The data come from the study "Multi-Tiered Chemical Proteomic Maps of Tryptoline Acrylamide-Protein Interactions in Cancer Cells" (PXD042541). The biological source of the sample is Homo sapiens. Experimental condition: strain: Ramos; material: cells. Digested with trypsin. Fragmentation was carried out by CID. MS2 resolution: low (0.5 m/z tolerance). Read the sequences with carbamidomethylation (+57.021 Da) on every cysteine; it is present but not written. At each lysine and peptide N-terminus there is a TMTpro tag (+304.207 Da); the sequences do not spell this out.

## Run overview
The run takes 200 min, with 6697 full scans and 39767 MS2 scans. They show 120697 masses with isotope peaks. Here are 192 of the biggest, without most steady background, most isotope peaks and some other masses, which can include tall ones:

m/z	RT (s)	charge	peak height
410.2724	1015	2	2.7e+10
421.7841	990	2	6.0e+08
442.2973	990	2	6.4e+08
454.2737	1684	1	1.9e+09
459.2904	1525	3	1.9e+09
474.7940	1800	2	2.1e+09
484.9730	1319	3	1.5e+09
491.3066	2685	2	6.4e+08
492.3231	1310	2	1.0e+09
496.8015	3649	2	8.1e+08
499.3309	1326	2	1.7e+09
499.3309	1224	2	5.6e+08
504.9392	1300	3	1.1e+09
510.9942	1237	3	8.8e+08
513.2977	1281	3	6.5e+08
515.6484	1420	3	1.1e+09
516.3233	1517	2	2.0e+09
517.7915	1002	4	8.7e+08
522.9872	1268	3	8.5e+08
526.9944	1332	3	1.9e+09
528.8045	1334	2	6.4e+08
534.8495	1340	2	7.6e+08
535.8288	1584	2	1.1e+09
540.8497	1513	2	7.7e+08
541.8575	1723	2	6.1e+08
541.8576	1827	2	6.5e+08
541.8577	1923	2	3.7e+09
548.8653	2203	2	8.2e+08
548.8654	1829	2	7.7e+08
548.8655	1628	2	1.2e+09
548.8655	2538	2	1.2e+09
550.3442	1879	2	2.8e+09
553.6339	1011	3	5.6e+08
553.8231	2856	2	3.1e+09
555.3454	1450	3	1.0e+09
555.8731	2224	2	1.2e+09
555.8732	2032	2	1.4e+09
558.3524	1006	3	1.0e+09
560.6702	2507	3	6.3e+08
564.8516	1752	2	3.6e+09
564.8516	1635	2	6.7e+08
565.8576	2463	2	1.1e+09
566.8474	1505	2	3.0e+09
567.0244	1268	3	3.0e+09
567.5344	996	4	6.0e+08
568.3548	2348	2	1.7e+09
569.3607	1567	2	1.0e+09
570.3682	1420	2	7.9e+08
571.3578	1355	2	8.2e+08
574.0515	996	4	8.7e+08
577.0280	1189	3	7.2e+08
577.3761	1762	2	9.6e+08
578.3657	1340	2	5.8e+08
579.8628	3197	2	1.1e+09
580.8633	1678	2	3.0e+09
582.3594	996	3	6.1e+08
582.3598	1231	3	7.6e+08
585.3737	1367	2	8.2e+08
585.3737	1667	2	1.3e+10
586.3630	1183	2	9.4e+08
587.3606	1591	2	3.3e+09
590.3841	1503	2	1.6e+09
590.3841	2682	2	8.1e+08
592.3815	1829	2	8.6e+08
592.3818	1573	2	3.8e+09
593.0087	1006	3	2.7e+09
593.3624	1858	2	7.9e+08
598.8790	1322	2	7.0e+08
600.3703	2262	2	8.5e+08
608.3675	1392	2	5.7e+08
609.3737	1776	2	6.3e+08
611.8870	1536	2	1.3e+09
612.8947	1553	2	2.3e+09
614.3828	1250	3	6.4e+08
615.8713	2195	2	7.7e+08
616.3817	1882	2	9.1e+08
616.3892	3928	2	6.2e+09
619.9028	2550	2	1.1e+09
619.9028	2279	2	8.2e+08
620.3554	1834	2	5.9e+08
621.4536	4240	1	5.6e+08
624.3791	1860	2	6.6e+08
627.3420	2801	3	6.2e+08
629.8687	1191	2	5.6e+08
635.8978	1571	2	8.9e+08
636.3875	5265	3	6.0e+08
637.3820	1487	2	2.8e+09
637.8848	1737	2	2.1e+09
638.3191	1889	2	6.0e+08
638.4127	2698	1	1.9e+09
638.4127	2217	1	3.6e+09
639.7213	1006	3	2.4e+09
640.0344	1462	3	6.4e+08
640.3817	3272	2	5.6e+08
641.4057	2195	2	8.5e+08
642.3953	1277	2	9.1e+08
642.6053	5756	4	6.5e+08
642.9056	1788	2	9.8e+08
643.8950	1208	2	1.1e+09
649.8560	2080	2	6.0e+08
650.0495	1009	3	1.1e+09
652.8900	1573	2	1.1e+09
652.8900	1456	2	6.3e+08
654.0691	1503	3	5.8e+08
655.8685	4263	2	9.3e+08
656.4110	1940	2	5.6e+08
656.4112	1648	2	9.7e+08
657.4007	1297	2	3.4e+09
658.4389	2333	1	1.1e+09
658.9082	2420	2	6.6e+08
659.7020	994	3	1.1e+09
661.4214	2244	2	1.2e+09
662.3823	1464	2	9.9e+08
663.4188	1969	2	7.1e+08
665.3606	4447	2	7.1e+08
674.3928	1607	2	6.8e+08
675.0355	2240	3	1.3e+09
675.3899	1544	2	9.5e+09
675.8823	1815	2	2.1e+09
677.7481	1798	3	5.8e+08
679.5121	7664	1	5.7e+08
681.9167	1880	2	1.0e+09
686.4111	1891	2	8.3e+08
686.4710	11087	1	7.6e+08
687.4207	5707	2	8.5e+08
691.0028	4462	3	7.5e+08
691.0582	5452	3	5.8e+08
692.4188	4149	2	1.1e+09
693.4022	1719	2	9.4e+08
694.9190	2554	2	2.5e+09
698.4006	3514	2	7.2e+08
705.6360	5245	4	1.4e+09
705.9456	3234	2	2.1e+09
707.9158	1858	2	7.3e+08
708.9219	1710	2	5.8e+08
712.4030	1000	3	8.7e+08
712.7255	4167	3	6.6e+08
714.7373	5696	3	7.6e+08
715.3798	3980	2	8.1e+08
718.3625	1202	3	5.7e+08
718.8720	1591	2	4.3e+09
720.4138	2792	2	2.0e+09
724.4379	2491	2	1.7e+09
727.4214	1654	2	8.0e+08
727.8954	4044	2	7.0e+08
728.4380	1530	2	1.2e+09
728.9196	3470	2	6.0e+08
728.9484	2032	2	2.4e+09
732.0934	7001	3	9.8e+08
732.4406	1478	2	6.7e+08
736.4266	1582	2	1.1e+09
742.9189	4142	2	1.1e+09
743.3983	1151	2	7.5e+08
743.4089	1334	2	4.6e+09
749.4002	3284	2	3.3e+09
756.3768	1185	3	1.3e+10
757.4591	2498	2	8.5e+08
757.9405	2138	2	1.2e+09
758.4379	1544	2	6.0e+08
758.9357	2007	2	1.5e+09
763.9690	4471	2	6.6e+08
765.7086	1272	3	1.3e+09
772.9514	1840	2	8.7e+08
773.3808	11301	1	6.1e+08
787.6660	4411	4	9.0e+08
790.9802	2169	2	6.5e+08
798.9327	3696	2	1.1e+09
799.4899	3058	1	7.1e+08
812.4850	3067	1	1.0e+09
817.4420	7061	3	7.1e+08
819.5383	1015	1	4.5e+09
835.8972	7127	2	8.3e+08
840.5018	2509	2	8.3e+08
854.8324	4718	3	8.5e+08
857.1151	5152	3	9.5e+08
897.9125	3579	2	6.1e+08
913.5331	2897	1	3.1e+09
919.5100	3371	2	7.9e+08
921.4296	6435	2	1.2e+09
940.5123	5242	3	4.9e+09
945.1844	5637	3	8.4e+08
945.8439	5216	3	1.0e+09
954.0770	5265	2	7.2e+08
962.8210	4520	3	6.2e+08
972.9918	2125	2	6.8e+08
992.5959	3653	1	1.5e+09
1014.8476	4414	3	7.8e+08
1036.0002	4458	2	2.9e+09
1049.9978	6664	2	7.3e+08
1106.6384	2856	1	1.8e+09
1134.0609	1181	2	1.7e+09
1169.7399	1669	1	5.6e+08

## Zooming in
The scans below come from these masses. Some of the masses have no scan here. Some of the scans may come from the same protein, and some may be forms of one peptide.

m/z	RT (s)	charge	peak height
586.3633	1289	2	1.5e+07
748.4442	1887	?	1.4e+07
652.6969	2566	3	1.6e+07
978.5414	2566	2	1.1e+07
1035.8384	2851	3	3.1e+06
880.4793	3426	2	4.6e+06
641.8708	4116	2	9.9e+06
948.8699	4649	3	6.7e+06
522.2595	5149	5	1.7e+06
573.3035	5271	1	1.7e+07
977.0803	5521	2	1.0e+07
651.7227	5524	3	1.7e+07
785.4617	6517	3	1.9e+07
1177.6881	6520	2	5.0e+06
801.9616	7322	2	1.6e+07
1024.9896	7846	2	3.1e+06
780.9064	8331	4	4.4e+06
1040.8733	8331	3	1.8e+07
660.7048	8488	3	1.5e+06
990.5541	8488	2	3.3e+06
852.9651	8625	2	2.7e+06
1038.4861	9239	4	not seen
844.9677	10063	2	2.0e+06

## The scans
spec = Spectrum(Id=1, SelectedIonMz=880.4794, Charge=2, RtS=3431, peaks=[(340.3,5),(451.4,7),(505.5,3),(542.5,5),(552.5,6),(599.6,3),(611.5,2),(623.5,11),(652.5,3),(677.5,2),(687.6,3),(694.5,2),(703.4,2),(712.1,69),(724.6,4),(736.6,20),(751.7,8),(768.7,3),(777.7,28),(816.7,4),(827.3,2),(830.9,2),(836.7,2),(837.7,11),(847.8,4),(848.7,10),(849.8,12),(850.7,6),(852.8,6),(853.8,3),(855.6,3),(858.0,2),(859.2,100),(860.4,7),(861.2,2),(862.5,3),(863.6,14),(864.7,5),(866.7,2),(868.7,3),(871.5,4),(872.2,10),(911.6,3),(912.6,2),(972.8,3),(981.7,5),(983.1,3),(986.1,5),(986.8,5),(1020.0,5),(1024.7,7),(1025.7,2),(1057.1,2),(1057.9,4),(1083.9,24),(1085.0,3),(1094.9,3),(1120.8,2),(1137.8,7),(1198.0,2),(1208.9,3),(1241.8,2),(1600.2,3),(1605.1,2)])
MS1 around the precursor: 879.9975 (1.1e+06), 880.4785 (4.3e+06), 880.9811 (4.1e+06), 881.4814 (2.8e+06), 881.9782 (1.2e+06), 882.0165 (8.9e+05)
Assigned peaks:
- y1, 451.4
- y3, 623.5
- y4-NH3, 677.5
- y4, 694.5
- y5-H2O, 777.7
- y9-NH3, 1094.9
- b9, 1137.8
Best hit: SCPGTASTAATK
Reliability: 0.40
Alternatives: none in contention

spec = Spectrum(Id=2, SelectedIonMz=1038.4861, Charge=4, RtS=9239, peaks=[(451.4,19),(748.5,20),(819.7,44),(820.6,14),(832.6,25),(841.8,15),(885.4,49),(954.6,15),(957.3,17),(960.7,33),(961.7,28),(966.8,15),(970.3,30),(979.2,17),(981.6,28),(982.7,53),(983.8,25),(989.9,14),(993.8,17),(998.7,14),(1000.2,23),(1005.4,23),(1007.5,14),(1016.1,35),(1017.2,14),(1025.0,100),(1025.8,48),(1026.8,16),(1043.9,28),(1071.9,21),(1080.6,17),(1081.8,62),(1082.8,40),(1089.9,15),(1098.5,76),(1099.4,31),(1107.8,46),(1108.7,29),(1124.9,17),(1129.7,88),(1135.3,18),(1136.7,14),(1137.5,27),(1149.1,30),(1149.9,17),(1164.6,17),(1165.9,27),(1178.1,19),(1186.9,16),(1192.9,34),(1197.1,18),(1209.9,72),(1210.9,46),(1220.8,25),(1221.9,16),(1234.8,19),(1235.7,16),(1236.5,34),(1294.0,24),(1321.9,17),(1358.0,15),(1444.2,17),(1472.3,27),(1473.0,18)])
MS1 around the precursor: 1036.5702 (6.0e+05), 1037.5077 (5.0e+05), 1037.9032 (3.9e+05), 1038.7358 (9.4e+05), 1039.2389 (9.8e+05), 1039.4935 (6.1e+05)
Assigned peaks:
- b3, 748.5
- b4, 819.7
- b4 13C, 820.6
- y6, 832.6
- y7, 960.7
- b5, 982.7
- b5 13C, 983.8
- y17^2, 1025.0
- b6, 1081.8
- b6 13C, 1082.8
- y8, 1107.8
- y8 13C, 1108.7
- b18^2, 1129.7
- b19^2 or b7, 1209.9
- y9, 1220.8
- y9 13C, 1221.9
- y10, 1321.9
Best hit: QWEAYVQGGDQDSSTFPGCINNATLFQDEINWR
Reliability: 0.90
Alternatives: none in contention

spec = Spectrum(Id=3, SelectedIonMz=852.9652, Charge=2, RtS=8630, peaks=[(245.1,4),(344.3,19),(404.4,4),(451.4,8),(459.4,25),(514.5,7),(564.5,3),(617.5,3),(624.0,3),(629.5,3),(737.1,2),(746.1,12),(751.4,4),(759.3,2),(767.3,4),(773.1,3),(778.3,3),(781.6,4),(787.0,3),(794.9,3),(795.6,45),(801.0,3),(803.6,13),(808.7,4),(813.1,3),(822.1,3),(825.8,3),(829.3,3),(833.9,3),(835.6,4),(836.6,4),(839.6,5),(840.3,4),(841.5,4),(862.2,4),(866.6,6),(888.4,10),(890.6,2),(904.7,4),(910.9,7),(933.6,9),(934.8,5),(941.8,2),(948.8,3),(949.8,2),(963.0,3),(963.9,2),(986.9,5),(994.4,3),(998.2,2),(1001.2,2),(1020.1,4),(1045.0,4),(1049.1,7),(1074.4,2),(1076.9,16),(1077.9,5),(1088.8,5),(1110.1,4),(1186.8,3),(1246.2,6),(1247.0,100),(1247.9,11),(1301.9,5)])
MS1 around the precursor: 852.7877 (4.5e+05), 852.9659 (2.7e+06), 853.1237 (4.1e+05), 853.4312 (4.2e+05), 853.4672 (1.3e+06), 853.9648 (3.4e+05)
Assigned peaks:
- y3-H2O, 344.3
- b1, 404.4
- y4, 459.4
- y6, 629.5
- y8, 839.6
- b5, 866.6
- b7, 1076.9
- b7 13C, 1077.9
- b9, 1247.0
- b9 13C, 1247.9
- y12, 1301.9
Best hit: VSPYDPIGLPM[Oxidation]VP
Reliability: 0.99
Alternatives: none in contention

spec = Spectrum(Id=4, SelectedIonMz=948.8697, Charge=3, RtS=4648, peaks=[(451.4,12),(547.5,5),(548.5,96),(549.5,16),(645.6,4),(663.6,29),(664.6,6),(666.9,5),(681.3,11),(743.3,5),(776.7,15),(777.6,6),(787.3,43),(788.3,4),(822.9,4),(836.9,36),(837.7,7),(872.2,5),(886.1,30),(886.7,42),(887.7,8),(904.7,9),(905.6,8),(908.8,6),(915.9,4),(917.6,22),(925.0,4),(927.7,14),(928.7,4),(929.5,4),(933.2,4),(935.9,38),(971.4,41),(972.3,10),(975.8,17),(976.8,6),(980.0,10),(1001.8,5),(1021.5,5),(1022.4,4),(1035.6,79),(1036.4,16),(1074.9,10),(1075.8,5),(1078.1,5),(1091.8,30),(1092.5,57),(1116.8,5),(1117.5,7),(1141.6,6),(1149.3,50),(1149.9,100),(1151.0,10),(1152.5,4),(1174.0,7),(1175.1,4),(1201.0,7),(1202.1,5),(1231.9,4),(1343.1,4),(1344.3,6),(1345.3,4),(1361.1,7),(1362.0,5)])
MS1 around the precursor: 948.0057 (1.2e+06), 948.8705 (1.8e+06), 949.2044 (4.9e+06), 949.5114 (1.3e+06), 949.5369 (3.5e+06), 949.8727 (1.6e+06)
Assigned peaks:
- y1, 451.4
- y2, 548.5
- y2 13C, 549.5
- y3-H2O, 645.6
- y3, 663.6
- y3 13C, 664.6
- b9^2, 681.3
- y11^2, 743.3
- y4, 776.7
- y4 13C, 777.6
- b11^2, 787.3
- b12^2, 836.9
- b13^2, 886.1
- y5, 904.7
- b14^2, 935.9
- b15^2, 971.4
- y6, 975.8
- y6 13C, 976.8
- b6, 1001.8
- b16^2, 1035.6
- y7, 1074.9
- y7 13C, 1075.8
- b17^2, 1091.8
- b18^2, 1149.3
- y8, 1174.0
- y8 13C, 1175.1
- b8, 1201.0
- b8 13C, 1202.1
Best hit: RVQIEAAQCPDVVVAQIDPK
Reliability: 0.99
Alternatives: none in contention

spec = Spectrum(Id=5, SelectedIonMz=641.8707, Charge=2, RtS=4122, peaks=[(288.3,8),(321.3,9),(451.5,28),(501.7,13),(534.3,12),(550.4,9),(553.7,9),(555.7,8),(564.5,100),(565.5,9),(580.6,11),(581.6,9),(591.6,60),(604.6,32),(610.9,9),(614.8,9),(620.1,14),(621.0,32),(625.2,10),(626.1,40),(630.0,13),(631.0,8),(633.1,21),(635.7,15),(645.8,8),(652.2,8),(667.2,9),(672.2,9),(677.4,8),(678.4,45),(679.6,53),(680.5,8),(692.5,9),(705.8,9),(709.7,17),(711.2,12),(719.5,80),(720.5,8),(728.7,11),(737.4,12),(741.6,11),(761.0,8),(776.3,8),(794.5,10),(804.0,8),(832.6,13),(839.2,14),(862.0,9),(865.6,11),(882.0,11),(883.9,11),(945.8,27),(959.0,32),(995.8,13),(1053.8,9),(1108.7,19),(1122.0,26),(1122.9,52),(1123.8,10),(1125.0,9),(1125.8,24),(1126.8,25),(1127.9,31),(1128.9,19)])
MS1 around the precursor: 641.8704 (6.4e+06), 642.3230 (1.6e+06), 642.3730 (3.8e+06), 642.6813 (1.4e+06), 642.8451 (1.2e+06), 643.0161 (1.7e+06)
Assigned peaks:
- y2-NH3, 321.3
- y3, 451.5
- y4, 564.5
- y4 13C, 565.5
- b3, 604.6
- p-H2O^2, 633.1
- y5, 679.6
- y5 13C, 680.5
- b4, 719.5
- b4 13C, 720.5
- y6, 794.5
- b5, 832.6
- b6, 945.8
- b7, 1108.7
Best hit: ALDDIIYR
Reliability: 0.99
Alternatives: none in contention

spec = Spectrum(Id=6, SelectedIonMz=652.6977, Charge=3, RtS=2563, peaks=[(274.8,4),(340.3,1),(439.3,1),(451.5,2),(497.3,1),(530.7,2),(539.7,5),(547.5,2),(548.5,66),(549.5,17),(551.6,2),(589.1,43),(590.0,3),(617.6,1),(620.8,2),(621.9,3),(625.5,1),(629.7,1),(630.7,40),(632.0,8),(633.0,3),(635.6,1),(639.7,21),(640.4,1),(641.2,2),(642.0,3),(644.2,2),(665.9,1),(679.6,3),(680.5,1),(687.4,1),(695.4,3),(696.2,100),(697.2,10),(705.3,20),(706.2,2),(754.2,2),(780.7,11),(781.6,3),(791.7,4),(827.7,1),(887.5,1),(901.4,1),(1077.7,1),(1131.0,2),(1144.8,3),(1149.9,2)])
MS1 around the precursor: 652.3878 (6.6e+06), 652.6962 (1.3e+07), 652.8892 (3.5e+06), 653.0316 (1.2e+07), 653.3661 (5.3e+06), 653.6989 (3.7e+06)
Assigned peaks:
- y2^2, 274.8
- y1, 451.5
- b7^2, 539.7
- y2, 548.5
- y2 13C, 549.5
- b8^2, 589.1
- b9-H2O^2, 630.7
- b9^2, 639.7
- y3, 679.6
- y3 13C, 680.5
- b10-H2O^2, 696.2
- b10^2, 705.3
- y4, 780.7
- y4 13C, 781.6
- b7, 1077.7
Best hit: SQQLDSNVTMPK
Reliability: 0.99
Alternatives: none in contention

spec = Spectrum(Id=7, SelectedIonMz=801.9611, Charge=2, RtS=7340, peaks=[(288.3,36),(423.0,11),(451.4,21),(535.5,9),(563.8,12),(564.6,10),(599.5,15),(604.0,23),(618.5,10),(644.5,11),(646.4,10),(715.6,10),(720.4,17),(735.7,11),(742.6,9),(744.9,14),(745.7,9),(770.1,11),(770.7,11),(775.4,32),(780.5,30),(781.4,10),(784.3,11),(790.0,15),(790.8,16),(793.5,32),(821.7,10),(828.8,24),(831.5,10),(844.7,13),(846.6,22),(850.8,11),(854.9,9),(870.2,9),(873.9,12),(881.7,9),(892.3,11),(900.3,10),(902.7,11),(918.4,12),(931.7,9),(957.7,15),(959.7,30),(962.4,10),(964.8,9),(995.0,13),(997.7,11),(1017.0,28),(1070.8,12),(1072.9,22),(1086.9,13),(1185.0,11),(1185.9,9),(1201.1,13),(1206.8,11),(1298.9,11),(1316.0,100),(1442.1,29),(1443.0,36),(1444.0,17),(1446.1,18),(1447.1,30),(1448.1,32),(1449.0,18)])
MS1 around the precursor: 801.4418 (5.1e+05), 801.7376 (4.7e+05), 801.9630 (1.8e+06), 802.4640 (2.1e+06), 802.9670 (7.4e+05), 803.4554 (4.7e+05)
Assigned peaks:
- y2, 288.3
- a3, 618.5
- y5, 644.5
- b3, 646.4
- b4, 775.4
- y7 or b5-H2O, 828.8
- b5, 846.6
- y8, 957.7
- b6, 959.7
- y9, 1070.8
- b7, 1072.9
- y10, 1185.0
- y10 13C, 1185.9
- b9-NH3, 1298.9
- b9, 1316.0
Best hit: NNLEALLQDLR
Reliability: 0.99
Alternatives: none in contention

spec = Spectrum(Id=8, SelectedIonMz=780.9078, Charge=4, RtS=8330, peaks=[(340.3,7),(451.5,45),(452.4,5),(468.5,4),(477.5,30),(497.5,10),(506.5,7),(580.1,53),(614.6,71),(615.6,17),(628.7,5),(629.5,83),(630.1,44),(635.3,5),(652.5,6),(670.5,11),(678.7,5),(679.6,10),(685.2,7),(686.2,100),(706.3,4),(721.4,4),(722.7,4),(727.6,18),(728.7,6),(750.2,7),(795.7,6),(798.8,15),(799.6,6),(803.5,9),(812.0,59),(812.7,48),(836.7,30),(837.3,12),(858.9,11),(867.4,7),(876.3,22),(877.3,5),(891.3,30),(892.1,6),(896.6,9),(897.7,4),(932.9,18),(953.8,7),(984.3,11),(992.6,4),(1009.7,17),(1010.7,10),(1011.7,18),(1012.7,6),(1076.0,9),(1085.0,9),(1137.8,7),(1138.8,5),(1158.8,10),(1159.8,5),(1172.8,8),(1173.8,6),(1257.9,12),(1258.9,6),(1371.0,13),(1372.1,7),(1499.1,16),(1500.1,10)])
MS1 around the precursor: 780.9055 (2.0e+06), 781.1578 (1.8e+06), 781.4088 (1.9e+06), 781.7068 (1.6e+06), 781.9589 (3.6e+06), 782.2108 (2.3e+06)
Assigned peaks:
- y1, 451.5
- y1 13C, 452.4
- y5^2, 477.5
- b7^2, 580.1
- y2, 614.6
- y2 13C, 615.6
- b8^2, 629.5
- b9^2, 686.2
- y3, 727.6
- y3 13C, 728.7
- b10^2, 750.2
- b4, 795.7
- b11^2, 798.8
- y11^2, 812.0
- y12^2, 876.3
- y13^2, 932.9
- y5, 953.8
- b14^2, 984.3
- b6, 1011.7
- b6 13C, 1012.7
- b16-H2O^2, 1076.0
- b16^2, 1085.0
- y7-NH3, 1137.8
- y7-NH3 13C, 1138.8
- b7, 1158.8
- b7 13C, 1159.8
- b8, 1257.9
- b8 13C, 1258.9
- b9, 1371.0
- b9 13C, 1372.1
Best hit: DLDFSEFVIQPQNESNPELYK
Reliability: 0.99
Alternatives: none in contention

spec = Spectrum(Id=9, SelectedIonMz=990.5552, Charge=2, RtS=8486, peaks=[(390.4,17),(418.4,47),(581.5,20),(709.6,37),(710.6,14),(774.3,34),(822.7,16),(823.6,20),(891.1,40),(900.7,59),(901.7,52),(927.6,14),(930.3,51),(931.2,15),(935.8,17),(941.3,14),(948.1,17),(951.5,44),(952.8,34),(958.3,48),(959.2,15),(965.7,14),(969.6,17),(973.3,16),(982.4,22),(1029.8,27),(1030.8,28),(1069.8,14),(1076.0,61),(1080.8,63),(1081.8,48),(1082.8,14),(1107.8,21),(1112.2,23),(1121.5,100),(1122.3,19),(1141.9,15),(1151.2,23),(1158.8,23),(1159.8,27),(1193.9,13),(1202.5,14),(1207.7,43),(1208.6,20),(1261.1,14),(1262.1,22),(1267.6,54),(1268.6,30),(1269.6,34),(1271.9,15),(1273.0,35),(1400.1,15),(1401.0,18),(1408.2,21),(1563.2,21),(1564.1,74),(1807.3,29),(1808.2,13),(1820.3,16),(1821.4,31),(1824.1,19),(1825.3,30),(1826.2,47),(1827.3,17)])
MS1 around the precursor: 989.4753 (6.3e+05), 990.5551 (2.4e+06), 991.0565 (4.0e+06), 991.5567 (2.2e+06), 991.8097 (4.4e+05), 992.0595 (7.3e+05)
Assigned peaks:
- a1, 390.4
- b1, 418.4
- b2, 581.5
- b3, 709.6
- b3 13C, 710.6
- b4, 822.7
- y8, 900.7
- b5, 951.5
- y9, 1029.8
- b6, 1080.8
- b6 13C, 1081.8
- y10, 1158.8
- b7-H2O, 1159.8
- y11, 1271.9
- b8-H2O, 1273.0
- y12, 1400.1
- y13, 1563.2
Best hit: LYQLEEPLSSILDR
Reliability: 0.90
Alternatives: none in contention

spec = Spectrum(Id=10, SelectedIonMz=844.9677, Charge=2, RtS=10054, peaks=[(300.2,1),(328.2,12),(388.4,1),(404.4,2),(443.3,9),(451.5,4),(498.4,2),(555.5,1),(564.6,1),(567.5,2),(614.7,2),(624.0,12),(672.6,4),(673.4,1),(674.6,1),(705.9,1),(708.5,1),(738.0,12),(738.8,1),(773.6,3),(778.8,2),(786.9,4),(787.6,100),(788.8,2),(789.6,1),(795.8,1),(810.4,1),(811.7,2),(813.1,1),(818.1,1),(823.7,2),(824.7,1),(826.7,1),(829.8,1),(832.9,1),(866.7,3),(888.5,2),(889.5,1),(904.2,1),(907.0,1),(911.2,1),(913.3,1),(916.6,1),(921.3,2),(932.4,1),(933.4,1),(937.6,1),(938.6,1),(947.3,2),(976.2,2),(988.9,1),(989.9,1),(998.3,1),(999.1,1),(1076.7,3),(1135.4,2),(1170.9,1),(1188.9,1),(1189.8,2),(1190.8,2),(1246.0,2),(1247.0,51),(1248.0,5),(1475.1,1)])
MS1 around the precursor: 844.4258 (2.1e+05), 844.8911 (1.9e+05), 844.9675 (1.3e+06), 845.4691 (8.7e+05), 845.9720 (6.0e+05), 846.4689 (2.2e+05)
Against scan 3, the neutral mass is about 15.99 Da lighter. The peaks in common include scan 3's b1, b5, b7 and b9. Shifted by that mass: scan 3's y4 to 443.3, y8 to 823.7.
Assigned peaks:
- y3-H2O, 328.2
- b1, 404.4
- y4, 443.3
- y8, 823.7
- y8 13C, 824.7
- b5, 866.7
- b7, 1076.7
- b9, 1247.0
- b9 13C, 1248.0
Best hit: VSPYDPIGLPMVP
Reliability: 0.99
Alternatives: none in contention

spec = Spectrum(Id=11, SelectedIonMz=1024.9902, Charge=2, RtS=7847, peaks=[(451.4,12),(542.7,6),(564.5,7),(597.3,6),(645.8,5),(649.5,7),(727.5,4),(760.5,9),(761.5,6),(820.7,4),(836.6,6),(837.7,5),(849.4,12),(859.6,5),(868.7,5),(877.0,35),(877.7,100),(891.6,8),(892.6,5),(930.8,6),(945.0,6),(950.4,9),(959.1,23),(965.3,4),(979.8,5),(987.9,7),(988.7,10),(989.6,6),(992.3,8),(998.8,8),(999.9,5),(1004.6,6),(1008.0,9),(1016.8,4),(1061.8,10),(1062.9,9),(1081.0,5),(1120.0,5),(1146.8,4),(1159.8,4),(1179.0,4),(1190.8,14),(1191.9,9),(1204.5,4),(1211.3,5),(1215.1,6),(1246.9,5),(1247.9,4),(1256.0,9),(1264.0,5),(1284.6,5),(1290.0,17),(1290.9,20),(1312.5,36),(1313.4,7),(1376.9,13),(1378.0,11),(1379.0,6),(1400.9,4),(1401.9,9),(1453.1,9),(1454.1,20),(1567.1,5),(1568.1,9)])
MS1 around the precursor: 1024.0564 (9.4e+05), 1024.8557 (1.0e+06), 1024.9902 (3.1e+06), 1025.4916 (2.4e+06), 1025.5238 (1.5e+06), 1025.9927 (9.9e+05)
Assigned peaks:
- y4, 597.3
- b3, 649.5
- y5, 760.5
- y5 13C, 761.5
- y6, 859.6
- b6, 891.6
- b6 13C, 892.6
- b7-H2O, 930.8
- y7, 988.7
- y7 13C, 989.6
- b8, 1061.8
- b8 13C, 1062.9
- b9, 1190.8
- b9 13C, 1191.9
- b10, 1290.0
- y12, 1400.9
- b11, 1453.1
- b12, 1567.1
Best hit: CALGGQGLEVYNWYD
Reliability: 0.90
Alternatives: none in contention

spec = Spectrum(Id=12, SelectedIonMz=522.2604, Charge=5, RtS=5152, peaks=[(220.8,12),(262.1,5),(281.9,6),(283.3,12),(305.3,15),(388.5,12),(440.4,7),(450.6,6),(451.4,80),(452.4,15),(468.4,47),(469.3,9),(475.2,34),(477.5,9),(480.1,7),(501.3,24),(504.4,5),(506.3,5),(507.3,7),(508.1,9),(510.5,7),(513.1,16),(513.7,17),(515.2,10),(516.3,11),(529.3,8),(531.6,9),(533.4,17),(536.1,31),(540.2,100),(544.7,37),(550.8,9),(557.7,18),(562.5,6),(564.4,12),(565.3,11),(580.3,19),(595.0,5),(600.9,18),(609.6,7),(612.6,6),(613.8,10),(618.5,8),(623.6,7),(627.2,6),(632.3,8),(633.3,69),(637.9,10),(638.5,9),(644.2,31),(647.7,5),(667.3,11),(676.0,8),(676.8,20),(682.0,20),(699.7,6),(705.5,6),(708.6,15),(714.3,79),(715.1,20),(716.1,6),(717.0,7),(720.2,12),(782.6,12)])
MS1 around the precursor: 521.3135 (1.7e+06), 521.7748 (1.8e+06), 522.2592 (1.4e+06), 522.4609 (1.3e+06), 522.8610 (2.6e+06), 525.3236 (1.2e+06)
Assigned peaks: -
Best hit: unknown

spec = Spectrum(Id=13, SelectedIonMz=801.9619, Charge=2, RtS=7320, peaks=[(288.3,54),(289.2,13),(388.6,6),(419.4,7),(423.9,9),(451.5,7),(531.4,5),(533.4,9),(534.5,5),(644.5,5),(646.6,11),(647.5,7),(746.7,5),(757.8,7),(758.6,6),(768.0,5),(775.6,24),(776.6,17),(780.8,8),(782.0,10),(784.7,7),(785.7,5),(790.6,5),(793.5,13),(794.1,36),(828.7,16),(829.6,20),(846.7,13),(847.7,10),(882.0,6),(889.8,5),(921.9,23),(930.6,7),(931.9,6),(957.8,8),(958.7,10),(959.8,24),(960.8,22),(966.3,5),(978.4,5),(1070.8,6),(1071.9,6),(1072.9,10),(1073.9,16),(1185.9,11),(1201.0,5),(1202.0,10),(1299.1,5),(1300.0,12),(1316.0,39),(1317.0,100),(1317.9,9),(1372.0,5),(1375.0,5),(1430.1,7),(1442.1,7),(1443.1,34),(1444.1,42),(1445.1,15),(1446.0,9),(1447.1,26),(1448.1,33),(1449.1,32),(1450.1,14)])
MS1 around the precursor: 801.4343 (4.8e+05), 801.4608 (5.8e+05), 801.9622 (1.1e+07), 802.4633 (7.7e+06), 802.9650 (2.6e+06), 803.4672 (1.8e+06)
The same precursor as scan 7 and at about the same time. The peaks in common include that scan's b5, b6, b7, b9, y2, y5, y8 and y9.
Assigned peaks:
- y2, 288.3
- b1, 419.4
- y4, 531.4
- b2, 533.4
- y5, 644.5
- b3, 646.6
- b4, 775.6
- y7, 828.7
- b5-NH3, 829.6
- b5, 846.7
- y8, 957.8
- b6, 959.8
- y9, 1070.8
- b7, 1072.9
- b8, 1201.0
- b9, 1316.0
Best hit: NNLEALLQDLR
Reliability: 0.99
Alternatives: none in contention

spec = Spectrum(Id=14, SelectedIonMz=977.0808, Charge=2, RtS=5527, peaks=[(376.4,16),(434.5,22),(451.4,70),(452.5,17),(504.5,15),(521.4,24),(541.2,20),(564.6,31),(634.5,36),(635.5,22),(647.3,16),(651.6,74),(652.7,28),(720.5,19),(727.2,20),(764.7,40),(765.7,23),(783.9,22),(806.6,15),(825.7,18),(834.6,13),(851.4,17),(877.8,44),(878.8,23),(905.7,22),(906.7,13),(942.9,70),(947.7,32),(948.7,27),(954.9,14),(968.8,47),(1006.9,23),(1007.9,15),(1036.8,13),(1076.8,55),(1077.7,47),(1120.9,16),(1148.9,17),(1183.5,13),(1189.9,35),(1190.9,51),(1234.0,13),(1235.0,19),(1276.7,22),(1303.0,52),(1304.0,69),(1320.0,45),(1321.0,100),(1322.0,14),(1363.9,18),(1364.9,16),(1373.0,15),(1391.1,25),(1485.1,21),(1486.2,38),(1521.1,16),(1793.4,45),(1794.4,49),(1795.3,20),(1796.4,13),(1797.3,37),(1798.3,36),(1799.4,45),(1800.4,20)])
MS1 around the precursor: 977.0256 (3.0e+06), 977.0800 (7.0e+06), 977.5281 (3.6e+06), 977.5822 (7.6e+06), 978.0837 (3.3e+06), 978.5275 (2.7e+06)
Assigned peaks:
- b1, 376.4
- y1-NH3, 434.5
- y1, 451.4
- y1 13C, 452.5
- b2, 504.5
- y2, 564.6
- y3, 651.6
- y3 13C, 652.7
- b4, 720.5
- y4, 764.7
- y4 13C, 765.7
- a5, 806.6
- b5, 834.6
- y5, 877.8
- y5 13C, 878.8
- b6, 947.7
- y6, 1006.9
- y6 13C, 1007.9
- b7, 1076.8
- b7 13C, 1077.7
- b8, 1189.9
- y8, 1234.0
- b9, 1303.0
- b11-H2O, 1485.1
Best hit: AQSENLELLSLK
Reliability: 0.99
Alternatives: none in contention

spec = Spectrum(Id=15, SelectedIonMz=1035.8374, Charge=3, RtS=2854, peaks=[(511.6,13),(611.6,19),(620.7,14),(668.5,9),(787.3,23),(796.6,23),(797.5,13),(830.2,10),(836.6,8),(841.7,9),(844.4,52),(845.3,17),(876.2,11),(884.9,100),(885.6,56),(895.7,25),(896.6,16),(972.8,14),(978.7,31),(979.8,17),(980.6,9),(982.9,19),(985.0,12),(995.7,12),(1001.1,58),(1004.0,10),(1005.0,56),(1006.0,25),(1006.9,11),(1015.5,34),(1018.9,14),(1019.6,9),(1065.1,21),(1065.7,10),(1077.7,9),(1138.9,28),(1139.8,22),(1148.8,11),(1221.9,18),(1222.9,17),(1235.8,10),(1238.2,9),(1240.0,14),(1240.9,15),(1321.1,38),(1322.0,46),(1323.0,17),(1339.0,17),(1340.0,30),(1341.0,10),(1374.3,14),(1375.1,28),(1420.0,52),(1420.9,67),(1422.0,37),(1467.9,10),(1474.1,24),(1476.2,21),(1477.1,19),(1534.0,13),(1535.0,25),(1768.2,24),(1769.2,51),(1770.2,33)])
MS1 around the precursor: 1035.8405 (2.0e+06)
Assigned peaks:
- a2, 511.6
- b3, 668.5
- b12^2, 787.3
- b4, 796.6
- b4 13C, 797.5
- b13^2, 844.4
- b5, 895.7
- b5 13C, 896.6
- y10, 978.7
- b6, 982.9
- y11, 1077.7
- b8, 1138.9
- b8 13C, 1139.8
- y12, 1148.8
- b9-H2O, 1221.9
- b9-H2O 13C, 1222.9
- y13, 1235.8
- b9, 1240.0
- b10-H2O, 1321.1
- b10, 1339.0
- y15, 1420.0
- y16, 1534.0
- y18, 1768.2
Best hit: SFEQVSGVTVPHNPSSAVGCGAGTDANR
Reliability: 0.99
Alternatives: none in contention

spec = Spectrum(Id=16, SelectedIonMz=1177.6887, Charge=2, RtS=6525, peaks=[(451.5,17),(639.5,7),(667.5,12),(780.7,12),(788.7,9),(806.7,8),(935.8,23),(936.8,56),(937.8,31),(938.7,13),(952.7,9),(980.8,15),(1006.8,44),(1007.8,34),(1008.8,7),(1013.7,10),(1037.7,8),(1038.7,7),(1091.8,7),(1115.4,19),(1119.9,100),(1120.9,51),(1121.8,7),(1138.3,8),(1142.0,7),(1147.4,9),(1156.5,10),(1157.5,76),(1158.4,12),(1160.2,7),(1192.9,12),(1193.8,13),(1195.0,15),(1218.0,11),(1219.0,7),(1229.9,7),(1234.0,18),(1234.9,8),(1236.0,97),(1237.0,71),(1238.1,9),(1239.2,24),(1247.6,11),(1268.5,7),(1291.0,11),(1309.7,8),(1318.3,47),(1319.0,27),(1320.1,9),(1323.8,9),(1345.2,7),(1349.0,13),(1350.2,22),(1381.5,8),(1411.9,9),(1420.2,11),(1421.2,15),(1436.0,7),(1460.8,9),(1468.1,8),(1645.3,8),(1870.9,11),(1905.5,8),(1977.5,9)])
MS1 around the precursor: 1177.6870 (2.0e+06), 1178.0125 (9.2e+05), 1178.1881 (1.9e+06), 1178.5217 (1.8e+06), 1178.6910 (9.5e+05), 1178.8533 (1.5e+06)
Assigned peaks:
- y1, 451.5
- y3, 667.5
- y4, 780.7
- b5-H2O, 788.7
- b5, 806.7
- b6, 935.8
- y6, 980.8
- b7, 1006.8
- b7 13C, 1007.8
- y7, 1037.7
- a8, 1091.8
- b8, 1119.9
- b8 13C, 1120.9
- y9-H2O, 1218.0
- y9-H2O 13C, 1219.0
- y9, 1236.0
- y9 13C, 1237.0
- y10, 1349.0
- y11, 1420.2
- y13-NH3, 1645.3
Best hit: VTTSLEALPTGTVLTDK
Reliability: 0.99
Alternatives: none in contention

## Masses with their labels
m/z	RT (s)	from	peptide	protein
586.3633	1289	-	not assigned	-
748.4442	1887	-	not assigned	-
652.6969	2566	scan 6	SQQLDSNVTMPK	GEMIN2
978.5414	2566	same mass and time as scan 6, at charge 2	SQQLDSNVTMPK	GEMIN2
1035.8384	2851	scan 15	SFEQVSGVTVPHNPSSAVGCGAGTDANR	HYCC1
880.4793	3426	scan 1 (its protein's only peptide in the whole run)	SCPGTASTAATK (only a guess)	MEIOSIN, if the peptide is right (rests on one peptide)
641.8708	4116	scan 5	ALDDIIYR	HYCC1
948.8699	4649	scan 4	RVQIEAAQCPDVVVAQIDPK	GEMIN2
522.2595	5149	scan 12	not assigned	-
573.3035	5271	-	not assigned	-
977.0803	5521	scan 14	AQSENLELLSLK	HYCC1
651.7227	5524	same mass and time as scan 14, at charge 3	AQSENLELLSLK	HYCC1
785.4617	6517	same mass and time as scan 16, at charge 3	VTTSLEALPTGTVLTDK	VRK3
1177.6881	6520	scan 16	VTTSLEALPTGTVLTDK	VRK3
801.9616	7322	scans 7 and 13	NNLEALLQDLR	VRK3
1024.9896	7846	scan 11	CALGGQGLEVYNWYD	WDR6
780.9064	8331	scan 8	DLDFSEFVIQPQNESNPELYK	USP11
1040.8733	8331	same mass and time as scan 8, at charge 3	DLDFSEFVIQPQNESNPELYK	USP11
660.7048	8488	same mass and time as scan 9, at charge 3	LYQLEEPLSSILDR	USP11
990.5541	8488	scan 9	LYQLEEPLSSILDR	USP11
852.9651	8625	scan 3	VSPYDPIGLPM[Oxidation]VP	VRK3
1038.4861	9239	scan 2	QWEAYVQGGDQDSSTFPGCINNATLFQDEINWR	USP11
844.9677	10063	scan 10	VSPYDPIGLPMVP	VRK3

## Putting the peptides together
- Scans 2, 8 and 9: 3 peptides of Ubiquitin carboxyl-terminal hydrolase 11 (USP11, P51784). These scans cover residues 112-144, 553-566 and 851-871 of its 963 residues.
- Scans 3, 7, 10, 13 and 16: 3 peptides of Serine/threonine-protein kinase VRK3 (VRK3, Q8IV63). These scans cover residues 145-161 and 451-474 of its 474 residues.
- Scans 4 and 6: 2 peptides of Gem-associated protein 2 (GEMIN2, O14893). These scans cover residues 55-74 and 126-137 of its 280 residues.
- Scans 5, 14 and 15: 3 peptides of Hyccin (HYCC1, Q9BYI3). These scans cover residues 259-266, 413-424 and 453-480 of its 521 residues.